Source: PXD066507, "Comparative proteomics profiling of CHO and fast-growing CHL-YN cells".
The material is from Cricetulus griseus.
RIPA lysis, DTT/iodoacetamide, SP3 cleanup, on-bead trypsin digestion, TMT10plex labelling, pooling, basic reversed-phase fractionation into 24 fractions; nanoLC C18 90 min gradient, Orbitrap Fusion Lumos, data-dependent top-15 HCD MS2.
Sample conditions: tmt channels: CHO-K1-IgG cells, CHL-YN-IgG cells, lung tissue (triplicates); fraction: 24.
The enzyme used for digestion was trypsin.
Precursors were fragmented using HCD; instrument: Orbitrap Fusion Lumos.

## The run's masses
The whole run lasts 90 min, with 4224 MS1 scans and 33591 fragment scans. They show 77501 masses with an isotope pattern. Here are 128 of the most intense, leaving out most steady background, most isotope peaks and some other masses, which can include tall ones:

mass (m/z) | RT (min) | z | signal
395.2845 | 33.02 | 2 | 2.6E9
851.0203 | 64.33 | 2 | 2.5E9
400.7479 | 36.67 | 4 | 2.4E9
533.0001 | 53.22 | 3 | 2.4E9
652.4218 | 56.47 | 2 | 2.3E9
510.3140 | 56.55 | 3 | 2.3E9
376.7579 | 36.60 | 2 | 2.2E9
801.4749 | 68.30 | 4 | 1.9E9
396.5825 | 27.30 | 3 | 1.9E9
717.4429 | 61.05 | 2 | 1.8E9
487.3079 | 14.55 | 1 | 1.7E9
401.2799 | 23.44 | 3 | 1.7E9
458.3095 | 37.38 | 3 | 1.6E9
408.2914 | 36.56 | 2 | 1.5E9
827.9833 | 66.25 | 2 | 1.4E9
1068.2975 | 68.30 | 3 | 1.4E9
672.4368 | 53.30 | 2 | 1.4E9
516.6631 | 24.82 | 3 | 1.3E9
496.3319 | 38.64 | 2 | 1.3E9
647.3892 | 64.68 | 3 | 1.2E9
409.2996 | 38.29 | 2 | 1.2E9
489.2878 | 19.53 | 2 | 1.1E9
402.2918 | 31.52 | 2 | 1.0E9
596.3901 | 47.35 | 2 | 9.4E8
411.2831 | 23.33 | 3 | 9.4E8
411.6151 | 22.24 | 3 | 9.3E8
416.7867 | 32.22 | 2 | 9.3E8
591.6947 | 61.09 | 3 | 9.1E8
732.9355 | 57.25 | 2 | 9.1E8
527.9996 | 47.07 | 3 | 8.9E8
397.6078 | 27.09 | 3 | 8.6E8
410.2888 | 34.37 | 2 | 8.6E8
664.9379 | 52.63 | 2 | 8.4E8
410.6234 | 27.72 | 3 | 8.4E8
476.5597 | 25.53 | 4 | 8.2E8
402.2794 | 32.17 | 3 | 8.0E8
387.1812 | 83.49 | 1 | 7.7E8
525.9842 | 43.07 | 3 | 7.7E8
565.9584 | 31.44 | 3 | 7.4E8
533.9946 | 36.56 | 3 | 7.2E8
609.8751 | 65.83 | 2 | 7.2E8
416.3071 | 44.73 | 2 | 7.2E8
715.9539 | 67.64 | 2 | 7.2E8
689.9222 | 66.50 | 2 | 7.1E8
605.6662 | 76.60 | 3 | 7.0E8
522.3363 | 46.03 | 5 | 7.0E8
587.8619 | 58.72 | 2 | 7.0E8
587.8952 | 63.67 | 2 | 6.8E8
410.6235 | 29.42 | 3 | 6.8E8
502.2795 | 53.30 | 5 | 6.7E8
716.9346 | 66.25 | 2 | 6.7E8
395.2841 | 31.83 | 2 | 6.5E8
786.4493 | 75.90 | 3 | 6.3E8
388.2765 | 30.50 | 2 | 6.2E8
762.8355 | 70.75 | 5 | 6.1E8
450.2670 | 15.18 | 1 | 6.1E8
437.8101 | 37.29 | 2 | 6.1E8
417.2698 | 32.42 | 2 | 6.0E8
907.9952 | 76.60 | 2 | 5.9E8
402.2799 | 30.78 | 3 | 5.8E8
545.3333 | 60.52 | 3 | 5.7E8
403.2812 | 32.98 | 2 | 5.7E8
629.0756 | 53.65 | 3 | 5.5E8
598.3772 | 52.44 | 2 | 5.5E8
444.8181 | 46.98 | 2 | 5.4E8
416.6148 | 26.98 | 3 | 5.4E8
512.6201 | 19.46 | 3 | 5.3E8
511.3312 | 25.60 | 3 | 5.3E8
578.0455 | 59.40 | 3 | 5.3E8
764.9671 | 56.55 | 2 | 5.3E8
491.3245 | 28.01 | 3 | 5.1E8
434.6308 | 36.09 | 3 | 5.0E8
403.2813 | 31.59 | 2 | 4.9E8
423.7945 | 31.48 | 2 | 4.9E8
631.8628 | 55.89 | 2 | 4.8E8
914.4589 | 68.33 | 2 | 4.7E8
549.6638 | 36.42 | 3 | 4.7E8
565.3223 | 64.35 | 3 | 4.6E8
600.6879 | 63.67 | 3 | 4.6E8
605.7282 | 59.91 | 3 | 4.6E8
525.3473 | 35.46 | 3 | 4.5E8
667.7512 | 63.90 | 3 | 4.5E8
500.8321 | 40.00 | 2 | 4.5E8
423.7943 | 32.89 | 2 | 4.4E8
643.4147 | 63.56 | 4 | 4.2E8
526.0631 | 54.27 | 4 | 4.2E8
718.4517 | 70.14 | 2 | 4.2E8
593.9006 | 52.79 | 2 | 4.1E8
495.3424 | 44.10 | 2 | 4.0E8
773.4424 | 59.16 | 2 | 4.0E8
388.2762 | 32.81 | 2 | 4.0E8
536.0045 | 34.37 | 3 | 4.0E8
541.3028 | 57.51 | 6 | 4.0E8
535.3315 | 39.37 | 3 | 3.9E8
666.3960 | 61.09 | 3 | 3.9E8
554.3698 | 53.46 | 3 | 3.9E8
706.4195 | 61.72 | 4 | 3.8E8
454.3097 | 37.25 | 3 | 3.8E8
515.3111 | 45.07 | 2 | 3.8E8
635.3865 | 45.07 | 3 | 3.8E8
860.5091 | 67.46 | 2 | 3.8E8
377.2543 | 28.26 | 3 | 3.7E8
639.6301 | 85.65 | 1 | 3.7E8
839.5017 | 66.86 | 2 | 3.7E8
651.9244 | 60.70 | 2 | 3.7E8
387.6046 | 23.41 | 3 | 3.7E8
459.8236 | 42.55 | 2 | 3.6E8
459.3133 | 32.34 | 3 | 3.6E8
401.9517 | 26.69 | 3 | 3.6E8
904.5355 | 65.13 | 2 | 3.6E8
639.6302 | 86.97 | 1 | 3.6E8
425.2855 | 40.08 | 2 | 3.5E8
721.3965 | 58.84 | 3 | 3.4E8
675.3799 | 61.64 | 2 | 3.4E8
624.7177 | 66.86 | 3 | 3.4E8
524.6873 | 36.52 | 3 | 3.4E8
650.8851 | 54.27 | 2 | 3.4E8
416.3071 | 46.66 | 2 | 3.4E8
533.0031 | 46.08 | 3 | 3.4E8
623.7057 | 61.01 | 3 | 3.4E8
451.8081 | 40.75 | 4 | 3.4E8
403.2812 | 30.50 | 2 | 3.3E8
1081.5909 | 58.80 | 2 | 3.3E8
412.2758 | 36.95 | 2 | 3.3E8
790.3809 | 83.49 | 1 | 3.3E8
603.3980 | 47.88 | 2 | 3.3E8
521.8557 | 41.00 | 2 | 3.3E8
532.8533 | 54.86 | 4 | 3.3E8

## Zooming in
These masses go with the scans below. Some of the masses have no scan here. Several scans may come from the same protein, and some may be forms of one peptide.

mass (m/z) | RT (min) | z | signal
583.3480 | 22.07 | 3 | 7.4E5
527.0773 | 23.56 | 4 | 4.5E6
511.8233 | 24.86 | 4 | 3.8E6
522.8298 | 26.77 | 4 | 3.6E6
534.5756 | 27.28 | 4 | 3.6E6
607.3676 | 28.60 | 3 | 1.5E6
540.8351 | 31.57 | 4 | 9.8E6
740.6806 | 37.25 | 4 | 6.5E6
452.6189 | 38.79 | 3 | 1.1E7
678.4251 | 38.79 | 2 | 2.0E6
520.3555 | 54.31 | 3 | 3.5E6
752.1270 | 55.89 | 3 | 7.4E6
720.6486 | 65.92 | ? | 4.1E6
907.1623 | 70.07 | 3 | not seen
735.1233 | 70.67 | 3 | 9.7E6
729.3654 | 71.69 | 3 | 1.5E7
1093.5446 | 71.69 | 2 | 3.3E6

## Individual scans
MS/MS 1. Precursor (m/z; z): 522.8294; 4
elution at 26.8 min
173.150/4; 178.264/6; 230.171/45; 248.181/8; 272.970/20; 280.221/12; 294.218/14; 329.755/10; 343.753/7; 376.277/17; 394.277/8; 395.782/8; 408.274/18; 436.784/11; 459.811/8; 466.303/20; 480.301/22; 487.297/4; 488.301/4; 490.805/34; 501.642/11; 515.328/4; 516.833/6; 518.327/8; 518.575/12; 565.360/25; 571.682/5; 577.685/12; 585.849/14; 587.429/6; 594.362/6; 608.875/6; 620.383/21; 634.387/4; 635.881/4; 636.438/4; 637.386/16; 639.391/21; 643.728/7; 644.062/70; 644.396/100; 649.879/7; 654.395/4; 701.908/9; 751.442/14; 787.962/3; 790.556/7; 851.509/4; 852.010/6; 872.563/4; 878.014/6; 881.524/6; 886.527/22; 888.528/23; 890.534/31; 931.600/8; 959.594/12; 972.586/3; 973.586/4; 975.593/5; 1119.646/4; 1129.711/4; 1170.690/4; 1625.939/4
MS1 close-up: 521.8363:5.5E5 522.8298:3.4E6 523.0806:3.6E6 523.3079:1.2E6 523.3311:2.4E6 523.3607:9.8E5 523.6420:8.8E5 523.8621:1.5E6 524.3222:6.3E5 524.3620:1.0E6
Hits:
* (tmt)-K(tmt)VEGSPNQGK(tmt)K(tmt), probability 0.99
From: Ribosome-binding protein 1 (Rrbp1, A0A9J7G634)
Peaks accounted for:
mz,ion
230.171,tag ion
294.218,b1²⁺
343.753,b2²⁺
376.277,y1
395.782,y3²⁺
408.274,b3²⁺
436.784,b4²⁺
459.811,y4²⁺
480.301,b5²⁺
516.833,y5²⁺
518.327,prec-H2O⁴⁺
518.575,prec-NH3⁴⁺
565.360,y6²⁺
571.682,b10³⁺
585.849,b7²⁺
587.429,b1
608.875,y7²⁺
637.386,y8²⁺
649.879,b8²⁺
701.908,y9²⁺
751.442,y10²⁺
790.556,y3
872.563,b4
931.600,a5
959.594,b5
1129.711,y6
1170.690,b7

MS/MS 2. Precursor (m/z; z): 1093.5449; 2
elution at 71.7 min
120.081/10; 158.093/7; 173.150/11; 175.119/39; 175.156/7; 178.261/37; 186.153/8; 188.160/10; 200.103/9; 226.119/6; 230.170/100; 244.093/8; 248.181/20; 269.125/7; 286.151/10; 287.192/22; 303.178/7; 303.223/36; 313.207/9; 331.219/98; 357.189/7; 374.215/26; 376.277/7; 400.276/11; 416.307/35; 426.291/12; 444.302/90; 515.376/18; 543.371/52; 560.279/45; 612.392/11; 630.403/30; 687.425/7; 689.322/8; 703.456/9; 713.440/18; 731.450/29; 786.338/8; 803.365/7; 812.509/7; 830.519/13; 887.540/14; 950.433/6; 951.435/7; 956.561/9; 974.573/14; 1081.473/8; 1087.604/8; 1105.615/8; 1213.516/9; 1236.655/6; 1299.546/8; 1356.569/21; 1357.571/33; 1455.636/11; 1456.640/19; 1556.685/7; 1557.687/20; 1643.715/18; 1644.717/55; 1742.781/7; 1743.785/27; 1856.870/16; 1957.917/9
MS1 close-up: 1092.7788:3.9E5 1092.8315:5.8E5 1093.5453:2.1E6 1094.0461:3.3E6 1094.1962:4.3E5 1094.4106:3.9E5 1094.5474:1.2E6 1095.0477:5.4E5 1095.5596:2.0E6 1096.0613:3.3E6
Hits:
* (tmt)-TLVSTVGSMMFNEGEAQR, probability 0.99
From: Ribosome-binding protein 1 (Rrbp1, A0A9J7G634)
Peaks accounted for:
mz,ion
120.081,imm F
158.093,y1-NH3
175.119,y1
200.103,AQ internal
230.170,tag ion
244.093,NE internal
286.151,y2-NH3
303.178,y2
303.223,a1
331.219,b1
357.189,y3-NH3
374.215,y3
416.307,a2
426.291,b2-H2O
444.302,b2
515.376,a3
543.371,b3
560.279,y5
612.392,b4-H2O
630.403,b4
689.322,y6
703.456,a5
713.440,b5-H2O
731.450,b5
786.338,y7-NH3
803.365,y7
812.509,b6-H2O
830.519,b6
887.540,b7
950.433,y8
951.435,y8 iso1
956.561,b8-H2O
974.573,b8
1081.473,y9
1087.604,b9-H2O
1105.615,b9
1236.655,b10
1299.546,y11
1356.569,y12
1357.571,y12 iso1
1455.636,y13
1556.685,y14
1643.715,y15
1742.781,y16

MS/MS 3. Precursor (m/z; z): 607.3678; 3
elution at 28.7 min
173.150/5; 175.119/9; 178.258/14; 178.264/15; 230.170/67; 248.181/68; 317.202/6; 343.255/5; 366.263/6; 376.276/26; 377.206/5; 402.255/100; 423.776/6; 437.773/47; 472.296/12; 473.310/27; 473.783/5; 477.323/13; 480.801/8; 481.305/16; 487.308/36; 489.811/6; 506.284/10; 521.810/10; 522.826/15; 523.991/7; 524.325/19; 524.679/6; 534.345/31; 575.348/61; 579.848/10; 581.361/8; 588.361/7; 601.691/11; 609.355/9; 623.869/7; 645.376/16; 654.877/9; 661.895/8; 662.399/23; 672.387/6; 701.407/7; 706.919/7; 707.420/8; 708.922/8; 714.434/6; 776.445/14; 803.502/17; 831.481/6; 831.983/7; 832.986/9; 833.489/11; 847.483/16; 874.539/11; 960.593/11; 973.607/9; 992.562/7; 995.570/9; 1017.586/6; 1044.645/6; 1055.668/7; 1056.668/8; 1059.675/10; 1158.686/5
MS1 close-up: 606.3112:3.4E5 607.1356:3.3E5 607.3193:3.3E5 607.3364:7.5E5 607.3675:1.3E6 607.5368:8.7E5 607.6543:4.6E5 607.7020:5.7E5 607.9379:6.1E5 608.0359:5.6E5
Hits:
* (tmt)-K(tmt)TDAVANQGTK(tmt), probability 0.99
From: Ribosome-binding protein 1 (Rrbp1, A0A9J7G634)
Peaks accounted for:
mz,ion
230.170,tag ion
376.276,y1
402.255,b3²⁺
437.773,b4²⁺
473.783,y7²⁺
477.323,y2
487.308,b5²⁺
522.826,b6²⁺
534.345,y3
579.848,b7²⁺
601.691,prec-NH3³⁺
645.376,y4-NH3
662.399,y4
672.387,b9²⁺
776.445,y5
803.502,b3
847.483,y6
874.539,b4
973.607,b5
1017.586,y8
1044.645,b6
1158.686,b7

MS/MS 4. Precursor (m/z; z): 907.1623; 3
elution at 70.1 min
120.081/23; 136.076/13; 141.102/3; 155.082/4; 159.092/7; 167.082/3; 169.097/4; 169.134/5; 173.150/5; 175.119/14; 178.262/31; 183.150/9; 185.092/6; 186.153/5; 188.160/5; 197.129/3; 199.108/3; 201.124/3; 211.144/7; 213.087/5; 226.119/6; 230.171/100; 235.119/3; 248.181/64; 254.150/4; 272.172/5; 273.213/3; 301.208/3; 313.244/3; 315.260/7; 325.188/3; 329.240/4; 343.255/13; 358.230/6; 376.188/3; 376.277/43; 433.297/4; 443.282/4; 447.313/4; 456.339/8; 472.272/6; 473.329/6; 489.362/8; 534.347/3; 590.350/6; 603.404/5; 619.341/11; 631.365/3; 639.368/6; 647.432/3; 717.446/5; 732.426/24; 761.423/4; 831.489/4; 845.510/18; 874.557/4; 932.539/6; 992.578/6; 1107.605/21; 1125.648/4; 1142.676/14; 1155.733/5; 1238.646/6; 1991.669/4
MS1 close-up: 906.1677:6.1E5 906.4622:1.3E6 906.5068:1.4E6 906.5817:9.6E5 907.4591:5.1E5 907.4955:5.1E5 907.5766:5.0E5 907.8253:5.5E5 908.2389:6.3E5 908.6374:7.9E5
Hits:
* (tmt)-QNFLLFDMTTHPLTNNNIK(tmt), probability 0.99
From: Golgi phosphoprotein 3 (Golph3, A0A8C2LMU6)
Peaks accounted for:
mz,ion
120.081,imm F
230.171,tag ion
358.230,b1
376.188,LFD internal
376.277,y1
472.272,b2
489.362,y2
603.404,y3
619.341,b3
631.365,y9-H2O²⁺
717.446,y4
732.426,b4
831.489,y5
845.510,b5
932.539,y6
992.578,b6
1107.605,b7
1125.648,y8-NH3
1142.676,y8
1238.646,b8

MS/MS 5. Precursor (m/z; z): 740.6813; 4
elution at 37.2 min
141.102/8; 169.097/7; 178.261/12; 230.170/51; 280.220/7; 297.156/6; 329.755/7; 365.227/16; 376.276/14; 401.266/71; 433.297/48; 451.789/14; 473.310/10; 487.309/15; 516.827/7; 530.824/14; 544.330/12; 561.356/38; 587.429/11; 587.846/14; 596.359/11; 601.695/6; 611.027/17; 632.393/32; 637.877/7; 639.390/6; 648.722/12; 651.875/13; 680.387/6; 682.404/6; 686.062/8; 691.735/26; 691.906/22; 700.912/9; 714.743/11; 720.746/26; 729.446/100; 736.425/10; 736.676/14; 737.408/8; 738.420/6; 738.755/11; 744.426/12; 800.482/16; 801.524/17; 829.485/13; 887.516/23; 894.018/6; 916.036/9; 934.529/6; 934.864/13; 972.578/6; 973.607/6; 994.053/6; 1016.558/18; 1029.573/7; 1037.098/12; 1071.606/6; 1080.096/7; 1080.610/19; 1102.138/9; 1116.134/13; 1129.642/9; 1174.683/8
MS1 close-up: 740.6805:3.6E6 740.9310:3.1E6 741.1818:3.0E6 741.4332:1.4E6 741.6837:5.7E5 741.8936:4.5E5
Hits:
* (tmt)-K(tmt)VDTASNQGNK(tmt)LESAPAQGK(tmt), probability 0.99
From: Ribosome-binding protein 1 (Rrbp1, A0A9J7G634)
Peaks accounted for:
mz,ion
141.102,AP-CO internal
169.097,AP internal
230.170,tag ion
297.156,PAQ internal
365.227,y5²⁺
376.276,y1
401.266,b3²⁺
433.297,y2
451.789,b4²⁺
487.309,b5²⁺
530.824,b6²⁺
544.330,y3-NH3
561.356,y3
587.429,b1
587.846,b7²⁺
611.027,b11³⁺
632.393,y4
648.722,b12³⁺
651.875,b8²⁺
680.387,b9²⁺
691.735,b13³⁺
720.746,b14³⁺
729.446,y5
736.425,prec-NH3⁴⁺
736.676,prec-NH3⁴⁺ iso1
737.408,b10²⁺
744.426,b15³⁺
800.482,y6
801.524,b3
829.485,y12²⁺
887.516,y7
916.036,b11²⁺
972.578,b12²⁺
973.607,b5
994.053,y15²⁺
1016.558,y8
1029.573,y16²⁺
1037.098,b13²⁺
1071.606,b14-H2O²⁺
1080.096,y17²⁺
1080.610,b14²⁺
1116.134,b15²⁺
1129.642,y9
1174.683,b7

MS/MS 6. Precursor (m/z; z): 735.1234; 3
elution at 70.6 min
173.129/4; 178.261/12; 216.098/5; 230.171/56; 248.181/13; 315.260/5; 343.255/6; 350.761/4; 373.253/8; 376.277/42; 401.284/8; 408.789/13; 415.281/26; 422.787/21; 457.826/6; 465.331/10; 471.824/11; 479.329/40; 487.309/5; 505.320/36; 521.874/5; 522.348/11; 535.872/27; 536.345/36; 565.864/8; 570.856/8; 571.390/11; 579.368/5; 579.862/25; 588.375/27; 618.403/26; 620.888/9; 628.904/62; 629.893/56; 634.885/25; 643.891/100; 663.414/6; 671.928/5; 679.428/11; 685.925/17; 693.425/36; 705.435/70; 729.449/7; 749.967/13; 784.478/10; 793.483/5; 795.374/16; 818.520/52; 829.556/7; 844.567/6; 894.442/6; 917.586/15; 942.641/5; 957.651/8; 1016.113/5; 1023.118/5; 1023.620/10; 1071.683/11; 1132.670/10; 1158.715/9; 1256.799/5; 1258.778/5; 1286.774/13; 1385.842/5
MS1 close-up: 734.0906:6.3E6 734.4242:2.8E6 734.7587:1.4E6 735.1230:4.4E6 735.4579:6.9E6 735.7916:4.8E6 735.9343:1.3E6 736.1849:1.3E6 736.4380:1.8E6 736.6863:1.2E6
Hits:
* (tmt)-LK(tmt)ELESQVLSLEK(tmt), probability 0.99
From: Ribosome-binding protein 1 (Rrbp1, A0A9J7G634)
Peaks accounted for:
mz,ion
216.098,SQ internal
230.171,tag ion
315.260,a1
343.255,b1
350.761,b2²⁺
376.277,y1
415.281,b3²⁺
471.824,b4²⁺
487.309,y2-H2O
505.320,y2
536.345,b5²⁺
570.856,b6-H2O²⁺
579.862,b6²⁺
618.403,y3
634.885,b7-H2O²⁺
643.891,b7²⁺
693.425,b8²⁺
705.435,y4
729.449,prec-NH3³⁺
749.967,b9²⁺
784.478,b10-H2O²⁺
793.483,b10²⁺
818.520,y5
829.556,b3
917.586,y6
942.641,b4
1071.683,b5
1132.670,y8
1158.715,b6
1258.778,a7
1286.774,b7
1385.842,b8

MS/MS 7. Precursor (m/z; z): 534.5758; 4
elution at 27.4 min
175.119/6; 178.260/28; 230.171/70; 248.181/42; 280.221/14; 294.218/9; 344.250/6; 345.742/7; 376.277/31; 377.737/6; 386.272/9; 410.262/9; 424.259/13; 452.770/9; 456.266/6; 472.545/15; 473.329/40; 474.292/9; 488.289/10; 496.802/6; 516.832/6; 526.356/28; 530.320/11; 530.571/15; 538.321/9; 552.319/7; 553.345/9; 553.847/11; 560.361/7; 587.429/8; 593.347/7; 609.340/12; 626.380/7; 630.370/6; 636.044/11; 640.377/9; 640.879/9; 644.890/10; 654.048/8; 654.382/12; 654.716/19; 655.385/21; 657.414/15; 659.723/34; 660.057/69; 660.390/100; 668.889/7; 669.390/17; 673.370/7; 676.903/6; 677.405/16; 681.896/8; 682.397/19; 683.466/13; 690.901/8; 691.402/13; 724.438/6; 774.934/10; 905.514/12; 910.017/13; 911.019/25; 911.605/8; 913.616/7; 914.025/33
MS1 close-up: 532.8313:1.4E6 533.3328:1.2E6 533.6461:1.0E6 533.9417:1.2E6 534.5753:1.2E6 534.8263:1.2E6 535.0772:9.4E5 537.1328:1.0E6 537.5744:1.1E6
Hits:
* (tmt)-K(tmt)MEGAQNQGK(tmt)K(tmt), probability 0.90
From: Ribosome-binding protein 1 (Rrbp1, A0A9J7G634)
Peaks accounted for:
mz,ion
230.171,tag ion
294.218,b1²⁺
376.277,y1
424.259,b3²⁺
452.770,b4²⁺
488.289,b5²⁺
516.832,y5²⁺
530.320,prec-NH3⁴⁺
530.571,prec-NH3⁴⁺ iso1
552.319,b6²⁺
587.429,b1
609.340,b7²⁺
644.890,y8²⁺
673.370,b8²⁺
774.934,y10²⁺

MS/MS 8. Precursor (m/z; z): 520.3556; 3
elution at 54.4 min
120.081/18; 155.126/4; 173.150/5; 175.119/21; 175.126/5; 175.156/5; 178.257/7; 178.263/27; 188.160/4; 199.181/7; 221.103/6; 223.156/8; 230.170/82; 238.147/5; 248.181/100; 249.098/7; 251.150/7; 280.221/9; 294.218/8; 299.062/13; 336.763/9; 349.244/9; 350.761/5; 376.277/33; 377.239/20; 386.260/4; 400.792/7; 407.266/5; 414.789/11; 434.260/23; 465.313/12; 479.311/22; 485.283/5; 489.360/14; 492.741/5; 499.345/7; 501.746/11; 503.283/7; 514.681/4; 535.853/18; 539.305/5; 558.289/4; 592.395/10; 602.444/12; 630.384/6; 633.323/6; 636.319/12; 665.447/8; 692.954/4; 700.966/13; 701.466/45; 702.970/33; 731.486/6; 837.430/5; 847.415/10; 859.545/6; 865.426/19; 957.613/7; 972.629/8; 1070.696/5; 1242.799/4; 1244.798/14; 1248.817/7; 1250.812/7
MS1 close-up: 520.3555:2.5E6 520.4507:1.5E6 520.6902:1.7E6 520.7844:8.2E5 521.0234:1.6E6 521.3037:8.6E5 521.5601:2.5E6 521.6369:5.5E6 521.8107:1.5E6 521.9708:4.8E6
Hits:
* (tmt)-K(tmt)LQELLK(tmt), probability 0.80
* (tmt)-K(tmt)LQELIK(tmt), probability 0.15
From: Ribosome-binding protein 1 (Rrbp1, A0A9J7G634)
Fragments explained for the first candidate:
mz,ion
230.170,tag ion
294.218,b1²⁺
350.761,b2²⁺
376.277,y1
414.789,b3²⁺
479.311,b4²⁺
489.360,y2
514.681,prec-NH3³⁺
535.853,b5²⁺
592.395,b6²⁺
602.444,y3
731.486,y4
859.545,y5
957.613,b4
972.629,y6
1070.696,b5

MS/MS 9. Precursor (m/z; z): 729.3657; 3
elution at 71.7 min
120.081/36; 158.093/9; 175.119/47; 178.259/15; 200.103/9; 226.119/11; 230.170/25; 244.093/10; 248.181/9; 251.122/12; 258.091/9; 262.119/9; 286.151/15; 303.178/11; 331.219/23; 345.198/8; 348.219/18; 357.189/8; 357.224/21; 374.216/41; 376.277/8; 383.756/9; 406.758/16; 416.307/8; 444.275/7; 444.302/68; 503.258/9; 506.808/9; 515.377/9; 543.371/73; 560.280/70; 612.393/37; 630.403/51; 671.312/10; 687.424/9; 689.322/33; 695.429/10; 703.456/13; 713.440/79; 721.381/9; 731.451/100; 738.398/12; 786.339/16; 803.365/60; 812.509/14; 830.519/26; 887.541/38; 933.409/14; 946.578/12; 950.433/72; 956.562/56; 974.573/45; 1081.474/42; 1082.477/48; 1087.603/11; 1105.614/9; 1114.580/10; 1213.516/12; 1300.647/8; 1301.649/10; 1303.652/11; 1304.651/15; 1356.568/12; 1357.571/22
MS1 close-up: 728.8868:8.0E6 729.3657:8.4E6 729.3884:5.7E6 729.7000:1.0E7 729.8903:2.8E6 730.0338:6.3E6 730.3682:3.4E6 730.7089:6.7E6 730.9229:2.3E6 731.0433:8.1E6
The same neutral mass as scan 2, at another charge and at about the same time. The peaks in common include scan 2's y2, y3, y5, y6, y7, y8, y9 and y12.
Hits:
* (tmt)-TLVSTVGSMMFNEGEAQR, probability 0.99
From: Ribosome-binding protein 1 (Rrbp1, A0A9J7G634)
Peaks accounted for:
mz,ion
120.081,imm F
158.093,y1-NH3
175.119,y1
200.103,AQ internal
230.170,tag ion
244.093,NE internal
262.119,FN internal
286.151,y2-NH3
303.178,y2
331.219,b1
357.189,y3-NH3
374.216,y3
416.307,a2
444.302,b2
503.258,y4
515.377,a3
543.371,b3
560.280,y5
612.393,b4-H2O
630.403,b4
671.312,y6-H2O
689.322,y6
703.456,a5
713.440,b5-H2O
731.451,b5
786.339,y7-NH3
803.365,y7
812.509,b6-H2O
830.519,b6
887.541,b7
933.409,y8-NH3
946.578,a8
950.433,y8
956.562,b8-H2O
974.573,b8
1081.474,y9
1082.477,y9 iso1
1087.603,b9-H2O
1105.614,b9
1356.568,y12

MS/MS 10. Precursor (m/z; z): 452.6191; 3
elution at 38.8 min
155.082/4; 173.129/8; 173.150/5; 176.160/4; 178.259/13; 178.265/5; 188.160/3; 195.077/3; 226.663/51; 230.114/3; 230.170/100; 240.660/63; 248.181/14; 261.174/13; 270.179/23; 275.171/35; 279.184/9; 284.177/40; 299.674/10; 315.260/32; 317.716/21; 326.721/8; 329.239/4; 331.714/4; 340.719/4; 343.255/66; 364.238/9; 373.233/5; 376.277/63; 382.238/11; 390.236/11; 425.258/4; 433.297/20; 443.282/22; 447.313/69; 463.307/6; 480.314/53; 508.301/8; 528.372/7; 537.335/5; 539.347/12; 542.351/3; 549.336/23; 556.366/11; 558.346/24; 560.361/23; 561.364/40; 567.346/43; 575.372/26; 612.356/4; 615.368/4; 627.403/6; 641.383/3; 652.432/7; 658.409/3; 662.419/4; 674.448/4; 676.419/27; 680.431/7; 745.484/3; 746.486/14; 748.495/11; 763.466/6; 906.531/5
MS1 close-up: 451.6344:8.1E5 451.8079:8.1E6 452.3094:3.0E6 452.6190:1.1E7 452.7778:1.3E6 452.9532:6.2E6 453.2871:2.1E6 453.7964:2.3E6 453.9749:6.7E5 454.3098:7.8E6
Hits:
* (tmt)-LHSLTQAK(tmt), probability 0.99
From: Ribosome-binding protein 1 (Rrbp1, A0A9J7G634)
Peaks accounted for:
mz,ion
230.114,TQ internal
230.170,tag ion
240.660,b2²⁺
275.171,b3-H2O²⁺
284.177,b3²⁺
315.260,a1
331.714,b4-H2O²⁺
340.719,b4²⁺
343.255,b1
376.277,y1
382.238,b5-H2O²⁺
447.313,y2
480.314,b2
539.347,a3
549.336,b3-H2O
558.346,y3-NH3
567.346,b3
575.372,y3
652.432,a4
658.409,y4-H2O
662.419,b4-H2O
676.419,y4
680.431,b4
763.466,b5-H2O

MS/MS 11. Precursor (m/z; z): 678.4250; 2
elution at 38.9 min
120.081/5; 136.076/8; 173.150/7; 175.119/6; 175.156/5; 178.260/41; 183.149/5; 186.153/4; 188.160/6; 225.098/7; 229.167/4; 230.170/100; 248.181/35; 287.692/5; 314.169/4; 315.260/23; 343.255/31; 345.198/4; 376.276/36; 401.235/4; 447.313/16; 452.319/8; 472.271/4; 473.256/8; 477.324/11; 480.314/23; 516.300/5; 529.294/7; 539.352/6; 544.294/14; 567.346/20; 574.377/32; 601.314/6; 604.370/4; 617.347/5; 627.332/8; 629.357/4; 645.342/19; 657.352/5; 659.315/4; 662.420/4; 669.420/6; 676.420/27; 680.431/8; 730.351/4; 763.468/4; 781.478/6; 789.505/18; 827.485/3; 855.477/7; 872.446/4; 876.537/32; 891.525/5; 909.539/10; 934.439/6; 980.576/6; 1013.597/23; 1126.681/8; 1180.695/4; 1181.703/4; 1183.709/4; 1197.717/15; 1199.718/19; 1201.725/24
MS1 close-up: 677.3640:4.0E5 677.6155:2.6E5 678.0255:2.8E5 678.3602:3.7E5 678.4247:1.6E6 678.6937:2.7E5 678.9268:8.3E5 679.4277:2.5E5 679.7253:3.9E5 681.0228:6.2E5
The same neutral mass as scan 10, in a different charge state and at about the same time. Shared peaks include that scan's b1, b2, b3, b4, y1, y2 and y4.
Hits:
* (tmt)-LHSLTQAK(tmt), probability 0.99
From: Ribosome-binding protein 1 (Rrbp1, A0A9J7G634)
Peaks accounted for:
mz,ion
230.170,tag ion
315.260,a1
343.255,b1
376.276,y1
447.313,y2
452.319,a2
480.314,b2
539.352,a3
567.346,b3
662.420,b4-H2O
669.420,prec-H2O²⁺
676.420,y4
680.431,b4
763.468,b5-H2O
781.478,b5
789.505,y5
876.537,y6
891.525,b6-H2O
909.539,b6
980.576,b7
1013.597,y7

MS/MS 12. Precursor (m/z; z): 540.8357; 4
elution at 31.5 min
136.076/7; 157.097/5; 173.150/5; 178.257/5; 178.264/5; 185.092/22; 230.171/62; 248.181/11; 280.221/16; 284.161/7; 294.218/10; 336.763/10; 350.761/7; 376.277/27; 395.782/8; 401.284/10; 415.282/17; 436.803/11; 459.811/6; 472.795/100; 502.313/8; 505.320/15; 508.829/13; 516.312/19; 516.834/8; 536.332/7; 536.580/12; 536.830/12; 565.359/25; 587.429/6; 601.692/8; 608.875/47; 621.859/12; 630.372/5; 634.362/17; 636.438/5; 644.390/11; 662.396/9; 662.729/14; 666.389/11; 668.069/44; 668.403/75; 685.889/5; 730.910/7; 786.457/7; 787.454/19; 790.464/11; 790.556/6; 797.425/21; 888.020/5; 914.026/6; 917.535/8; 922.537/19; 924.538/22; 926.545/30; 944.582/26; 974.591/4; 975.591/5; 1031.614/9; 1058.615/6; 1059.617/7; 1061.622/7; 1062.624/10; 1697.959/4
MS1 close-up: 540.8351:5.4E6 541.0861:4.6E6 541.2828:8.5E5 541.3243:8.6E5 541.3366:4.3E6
Hits:
* (tmt)-K(tmt)LEDSPNQGK(tmt)K(tmt), probability 0.99
From: Ribosome-binding protein 1 (Rrbp1, A0A9J7G634)
Peaks accounted for:
mz,ion
157.097,SP-CO internal
185.092,SP internal
230.171,tag ion
294.218,b1²⁺
350.761,b2²⁺
376.277,y1
395.782,y3²⁺
415.282,b3²⁺
459.811,y4²⁺
472.795,b4²⁺
516.312,b5²⁺
516.834,y5²⁺
536.332,prec-H2O⁴⁺
536.580,prec-NH3⁴⁺
536.830,prec-NH3⁴⁺ iso1
565.359,y6²⁺
587.429,b1
608.875,y7²⁺
621.859,b7²⁺
666.389,y8²⁺
685.889,b8²⁺
730.910,y9²⁺
787.454,y10²⁺
790.556,y3
944.582,b4
1031.614,b5

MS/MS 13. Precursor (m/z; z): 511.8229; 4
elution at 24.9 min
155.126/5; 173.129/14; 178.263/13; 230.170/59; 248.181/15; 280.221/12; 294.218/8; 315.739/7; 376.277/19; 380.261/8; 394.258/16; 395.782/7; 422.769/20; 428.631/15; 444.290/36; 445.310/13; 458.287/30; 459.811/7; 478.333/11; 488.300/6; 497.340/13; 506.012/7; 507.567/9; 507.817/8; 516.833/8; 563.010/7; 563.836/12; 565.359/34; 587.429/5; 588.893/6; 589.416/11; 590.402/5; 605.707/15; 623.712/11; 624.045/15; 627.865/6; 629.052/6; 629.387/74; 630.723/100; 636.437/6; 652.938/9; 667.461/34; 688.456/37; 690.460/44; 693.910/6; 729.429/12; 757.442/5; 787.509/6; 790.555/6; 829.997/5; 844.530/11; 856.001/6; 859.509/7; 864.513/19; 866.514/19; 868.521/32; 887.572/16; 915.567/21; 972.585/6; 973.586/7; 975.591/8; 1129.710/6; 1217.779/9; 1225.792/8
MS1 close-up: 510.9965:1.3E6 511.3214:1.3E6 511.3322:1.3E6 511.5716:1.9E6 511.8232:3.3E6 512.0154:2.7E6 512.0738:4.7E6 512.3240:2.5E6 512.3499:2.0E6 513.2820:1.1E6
Hits:
* (tmt)-K(tmt)AEGAPNQGK(tmt)K(tmt), probability 0.99
From: Ribosome-binding protein 1 (Rrbp1, A0A9J7G634)
Peaks accounted for:
mz,ion
230.170,tag ion
294.218,b1²⁺
376.277,y1
394.258,b3²⁺
395.782,y3²⁺
422.769,b4²⁺
458.287,b5²⁺
459.811,y4²⁺
507.567,prec-NH3⁴⁺
507.817,prec-NH3⁴⁺ iso1
516.833,y5²⁺
563.836,b7²⁺
565.359,y6²⁺
587.429,b1
627.865,b8²⁺
629.387,y8²⁺
693.910,y9²⁺
729.429,y10²⁺
787.509,b3
790.555,y3
844.530,b4
887.572,a5
915.567,b5
1129.710,y6

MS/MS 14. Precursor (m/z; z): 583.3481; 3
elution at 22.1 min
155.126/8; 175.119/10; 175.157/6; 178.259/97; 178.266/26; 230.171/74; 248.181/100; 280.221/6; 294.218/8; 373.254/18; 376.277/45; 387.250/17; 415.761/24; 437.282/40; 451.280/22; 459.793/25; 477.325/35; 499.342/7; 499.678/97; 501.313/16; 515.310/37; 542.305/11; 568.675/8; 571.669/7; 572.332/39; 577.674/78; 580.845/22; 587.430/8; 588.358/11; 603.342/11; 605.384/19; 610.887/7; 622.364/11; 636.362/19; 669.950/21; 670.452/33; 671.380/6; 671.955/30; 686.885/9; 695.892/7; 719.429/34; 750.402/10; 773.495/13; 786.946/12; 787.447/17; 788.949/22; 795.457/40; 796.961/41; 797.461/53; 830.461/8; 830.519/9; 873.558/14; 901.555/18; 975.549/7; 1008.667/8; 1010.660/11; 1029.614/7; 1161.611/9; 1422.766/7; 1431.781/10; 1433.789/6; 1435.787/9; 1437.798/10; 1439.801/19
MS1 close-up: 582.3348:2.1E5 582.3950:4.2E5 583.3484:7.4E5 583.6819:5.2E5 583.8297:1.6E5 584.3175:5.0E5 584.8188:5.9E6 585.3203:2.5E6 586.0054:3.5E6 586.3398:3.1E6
Hits:
* (tmt)-K(tmt)GEGAQNQTK(tmt), probability 0.99
From: Ribosome-binding protein 1 (Rrbp1, A0A9J7G634)
Peaks accounted for:
mz,ion
230.171,tag ion
294.218,b1²⁺
376.277,y1
387.250,b3²⁺
415.761,b4²⁺
451.280,b5²⁺
477.325,y2
515.310,b6²⁺
572.332,b7²⁺
577.674,prec-NH3³⁺
587.430,b1
588.358,y3-NH3
605.384,y3
636.362,b8²⁺
686.885,b9²⁺
719.429,y4
773.495,b3
830.461,y5-NH3
830.519,b4
873.558,a5
901.555,b5
975.549,y7
1029.614,b6
1161.611,y9

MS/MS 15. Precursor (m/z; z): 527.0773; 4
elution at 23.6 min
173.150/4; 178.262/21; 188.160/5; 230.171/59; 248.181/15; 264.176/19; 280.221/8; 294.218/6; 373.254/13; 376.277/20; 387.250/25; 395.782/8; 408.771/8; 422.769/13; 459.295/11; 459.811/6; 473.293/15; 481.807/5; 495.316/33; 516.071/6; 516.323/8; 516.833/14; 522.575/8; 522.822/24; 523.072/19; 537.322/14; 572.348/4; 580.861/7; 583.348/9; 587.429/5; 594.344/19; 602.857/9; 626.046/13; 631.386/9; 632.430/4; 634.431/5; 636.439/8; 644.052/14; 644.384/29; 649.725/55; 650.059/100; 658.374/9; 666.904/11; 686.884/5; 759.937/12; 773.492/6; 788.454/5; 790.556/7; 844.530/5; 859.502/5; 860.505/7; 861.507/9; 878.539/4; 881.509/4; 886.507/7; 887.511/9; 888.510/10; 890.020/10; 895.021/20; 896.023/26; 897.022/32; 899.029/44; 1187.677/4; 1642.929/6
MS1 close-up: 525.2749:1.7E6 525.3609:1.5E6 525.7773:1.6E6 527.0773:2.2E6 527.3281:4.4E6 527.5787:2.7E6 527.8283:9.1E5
Hits:
* (tmt)-K(tmt)GEATQNQGK(tmt)K(tmt), probability 0.99
From: Ribosome-binding protein 1 (Rrbp1, A0A9J7G634)
Peaks accounted for:
mz,ion
230.171,tag ion
294.218,b1²⁺
376.277,y1
387.250,b3²⁺
395.782,y3²⁺
422.769,b4²⁺
459.811,y4²⁺
473.293,b5²⁺
516.833,y5²⁺
522.575,prec-H2O⁴⁺
522.822,prec-NH3⁴⁺
523.072,prec-NH3⁴⁺ iso1
537.322,b6²⁺
572.348,y6-NH3²⁺
580.861,y6²⁺
587.429,b1
594.344,b7²⁺
631.386,y7²⁺
658.374,b8²⁺
666.904,y8²⁺
686.884,b9²⁺
759.937,y10²⁺
773.492,b3
790.556,y3
844.530,b4
1187.677,b7

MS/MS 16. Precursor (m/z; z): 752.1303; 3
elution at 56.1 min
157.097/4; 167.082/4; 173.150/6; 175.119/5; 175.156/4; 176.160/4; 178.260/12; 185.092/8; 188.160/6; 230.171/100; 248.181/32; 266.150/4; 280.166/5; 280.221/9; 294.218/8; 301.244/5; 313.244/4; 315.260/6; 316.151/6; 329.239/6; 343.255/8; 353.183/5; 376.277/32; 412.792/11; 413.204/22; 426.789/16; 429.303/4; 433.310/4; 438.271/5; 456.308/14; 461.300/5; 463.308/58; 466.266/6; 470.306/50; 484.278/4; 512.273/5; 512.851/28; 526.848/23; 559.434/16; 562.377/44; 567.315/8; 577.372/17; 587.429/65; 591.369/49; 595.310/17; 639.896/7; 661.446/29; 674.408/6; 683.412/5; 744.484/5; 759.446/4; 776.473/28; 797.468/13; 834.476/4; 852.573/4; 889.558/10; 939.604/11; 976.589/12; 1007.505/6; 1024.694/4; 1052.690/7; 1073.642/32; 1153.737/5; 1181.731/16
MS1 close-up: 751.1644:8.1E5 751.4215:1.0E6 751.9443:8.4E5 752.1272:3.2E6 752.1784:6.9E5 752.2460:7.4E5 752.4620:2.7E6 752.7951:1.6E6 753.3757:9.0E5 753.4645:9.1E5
Hits:
* (tmt)-K(tmt)PPASLEPSLDVVSK(tmt), probability 0.99
From: Ribosome-binding protein 1 (Rrbp1, A0A9J7G634)
Peaks accounted for:
mz,ion
157.097,PS-CO internal
167.082,PS-H2O internal
185.092,PS internal
230.171,tag ion
266.150,PPA internal
294.218,b1²⁺
316.151,SLD internal
353.183,PPAS internal
376.277,y1
413.204,PSLD internal
426.789,b4²⁺
461.300,b5-H2O²⁺
463.308,y2
466.266,PPASL internal
470.306,b5²⁺
512.273,PSLDV internal
526.848,b6²⁺
559.434,a1
562.377,y3
587.429,b1
591.369,b7²⁺
595.310,PPASLE internal
639.896,b8²⁺
661.446,y4
674.408,b9-H2O²⁺
683.412,b9²⁺
759.446,y5-NH3
776.473,y5
797.468,b11²⁺
834.476,y14²⁺
852.573,b4
889.558,y6
939.604,b5
976.589,y7
1024.694,a6
1052.690,b6
1073.642,y8
1153.737,a7
1181.731,b7

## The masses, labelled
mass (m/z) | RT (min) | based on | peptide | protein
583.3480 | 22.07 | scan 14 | (tmt)-K(tmt)GEGAQNQTK(tmt) | Rrbp1
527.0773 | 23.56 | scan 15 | (tmt)-K(tmt)GEATQNQGK(tmt)K(tmt) | Rrbp1
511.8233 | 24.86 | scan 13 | (tmt)-K(tmt)AEGAPNQGK(tmt)K(tmt) | Rrbp1
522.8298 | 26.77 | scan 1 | (tmt)-K(tmt)VEGSPNQGK(tmt)K(tmt) | Rrbp1
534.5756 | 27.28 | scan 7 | (tmt)-K(tmt)MEGAQNQGK(tmt)K(tmt) | Rrbp1
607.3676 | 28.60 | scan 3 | (tmt)-K(tmt)TDAVANQGTK(tmt) | Rrbp1
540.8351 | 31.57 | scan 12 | (tmt)-K(tmt)LEDSPNQGK(tmt)K(tmt) | Rrbp1
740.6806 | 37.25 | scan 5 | (tmt)-K(tmt)VDTASNQGNK(tmt)LESAPAQGK(tmt) | Rrbp1
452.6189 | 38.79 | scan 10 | (tmt)-LHSLTQAK(tmt) | Rrbp1
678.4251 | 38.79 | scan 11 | (tmt)-LHSLTQAK(tmt) | Rrbp1
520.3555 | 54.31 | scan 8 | (tmt)-K(tmt)LQELLK(tmt) (I or L uncertain) | Rrbp1
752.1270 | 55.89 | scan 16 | (tmt)-K(tmt)PPASLEPSLDVVSK(tmt) | Rrbp1
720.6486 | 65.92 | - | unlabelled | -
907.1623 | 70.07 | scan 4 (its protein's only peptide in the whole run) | (tmt)-QNFLLFDMTTHPLTNNNIK(tmt) | Golph3 (rests on one peptide)
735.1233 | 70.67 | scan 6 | (tmt)-LK(tmt)ELESQVLSLEK(tmt) | Rrbp1
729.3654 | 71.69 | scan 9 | (tmt)-TLVSTVGSMMFNEGEAQR | Rrbp1
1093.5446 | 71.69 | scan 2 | (tmt)-TLVSTVGSMMFNEGEAQR | Rrbp1

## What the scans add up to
- Scans 1, 2, 3, 5, 6, 7, 8, 9, 10, 11, 12, 13, 14, 15 and 16: 13 peptides of Ribosome-binding protein 1 (Rrbp1, A0A9J7G634). These scans cover residues 230-239, 341-361, 381-391, 641-651, 691-730, 774-791, 1108-1120, 1161-1168, 1218-1232 and 1485-1491 of its 1526 residues.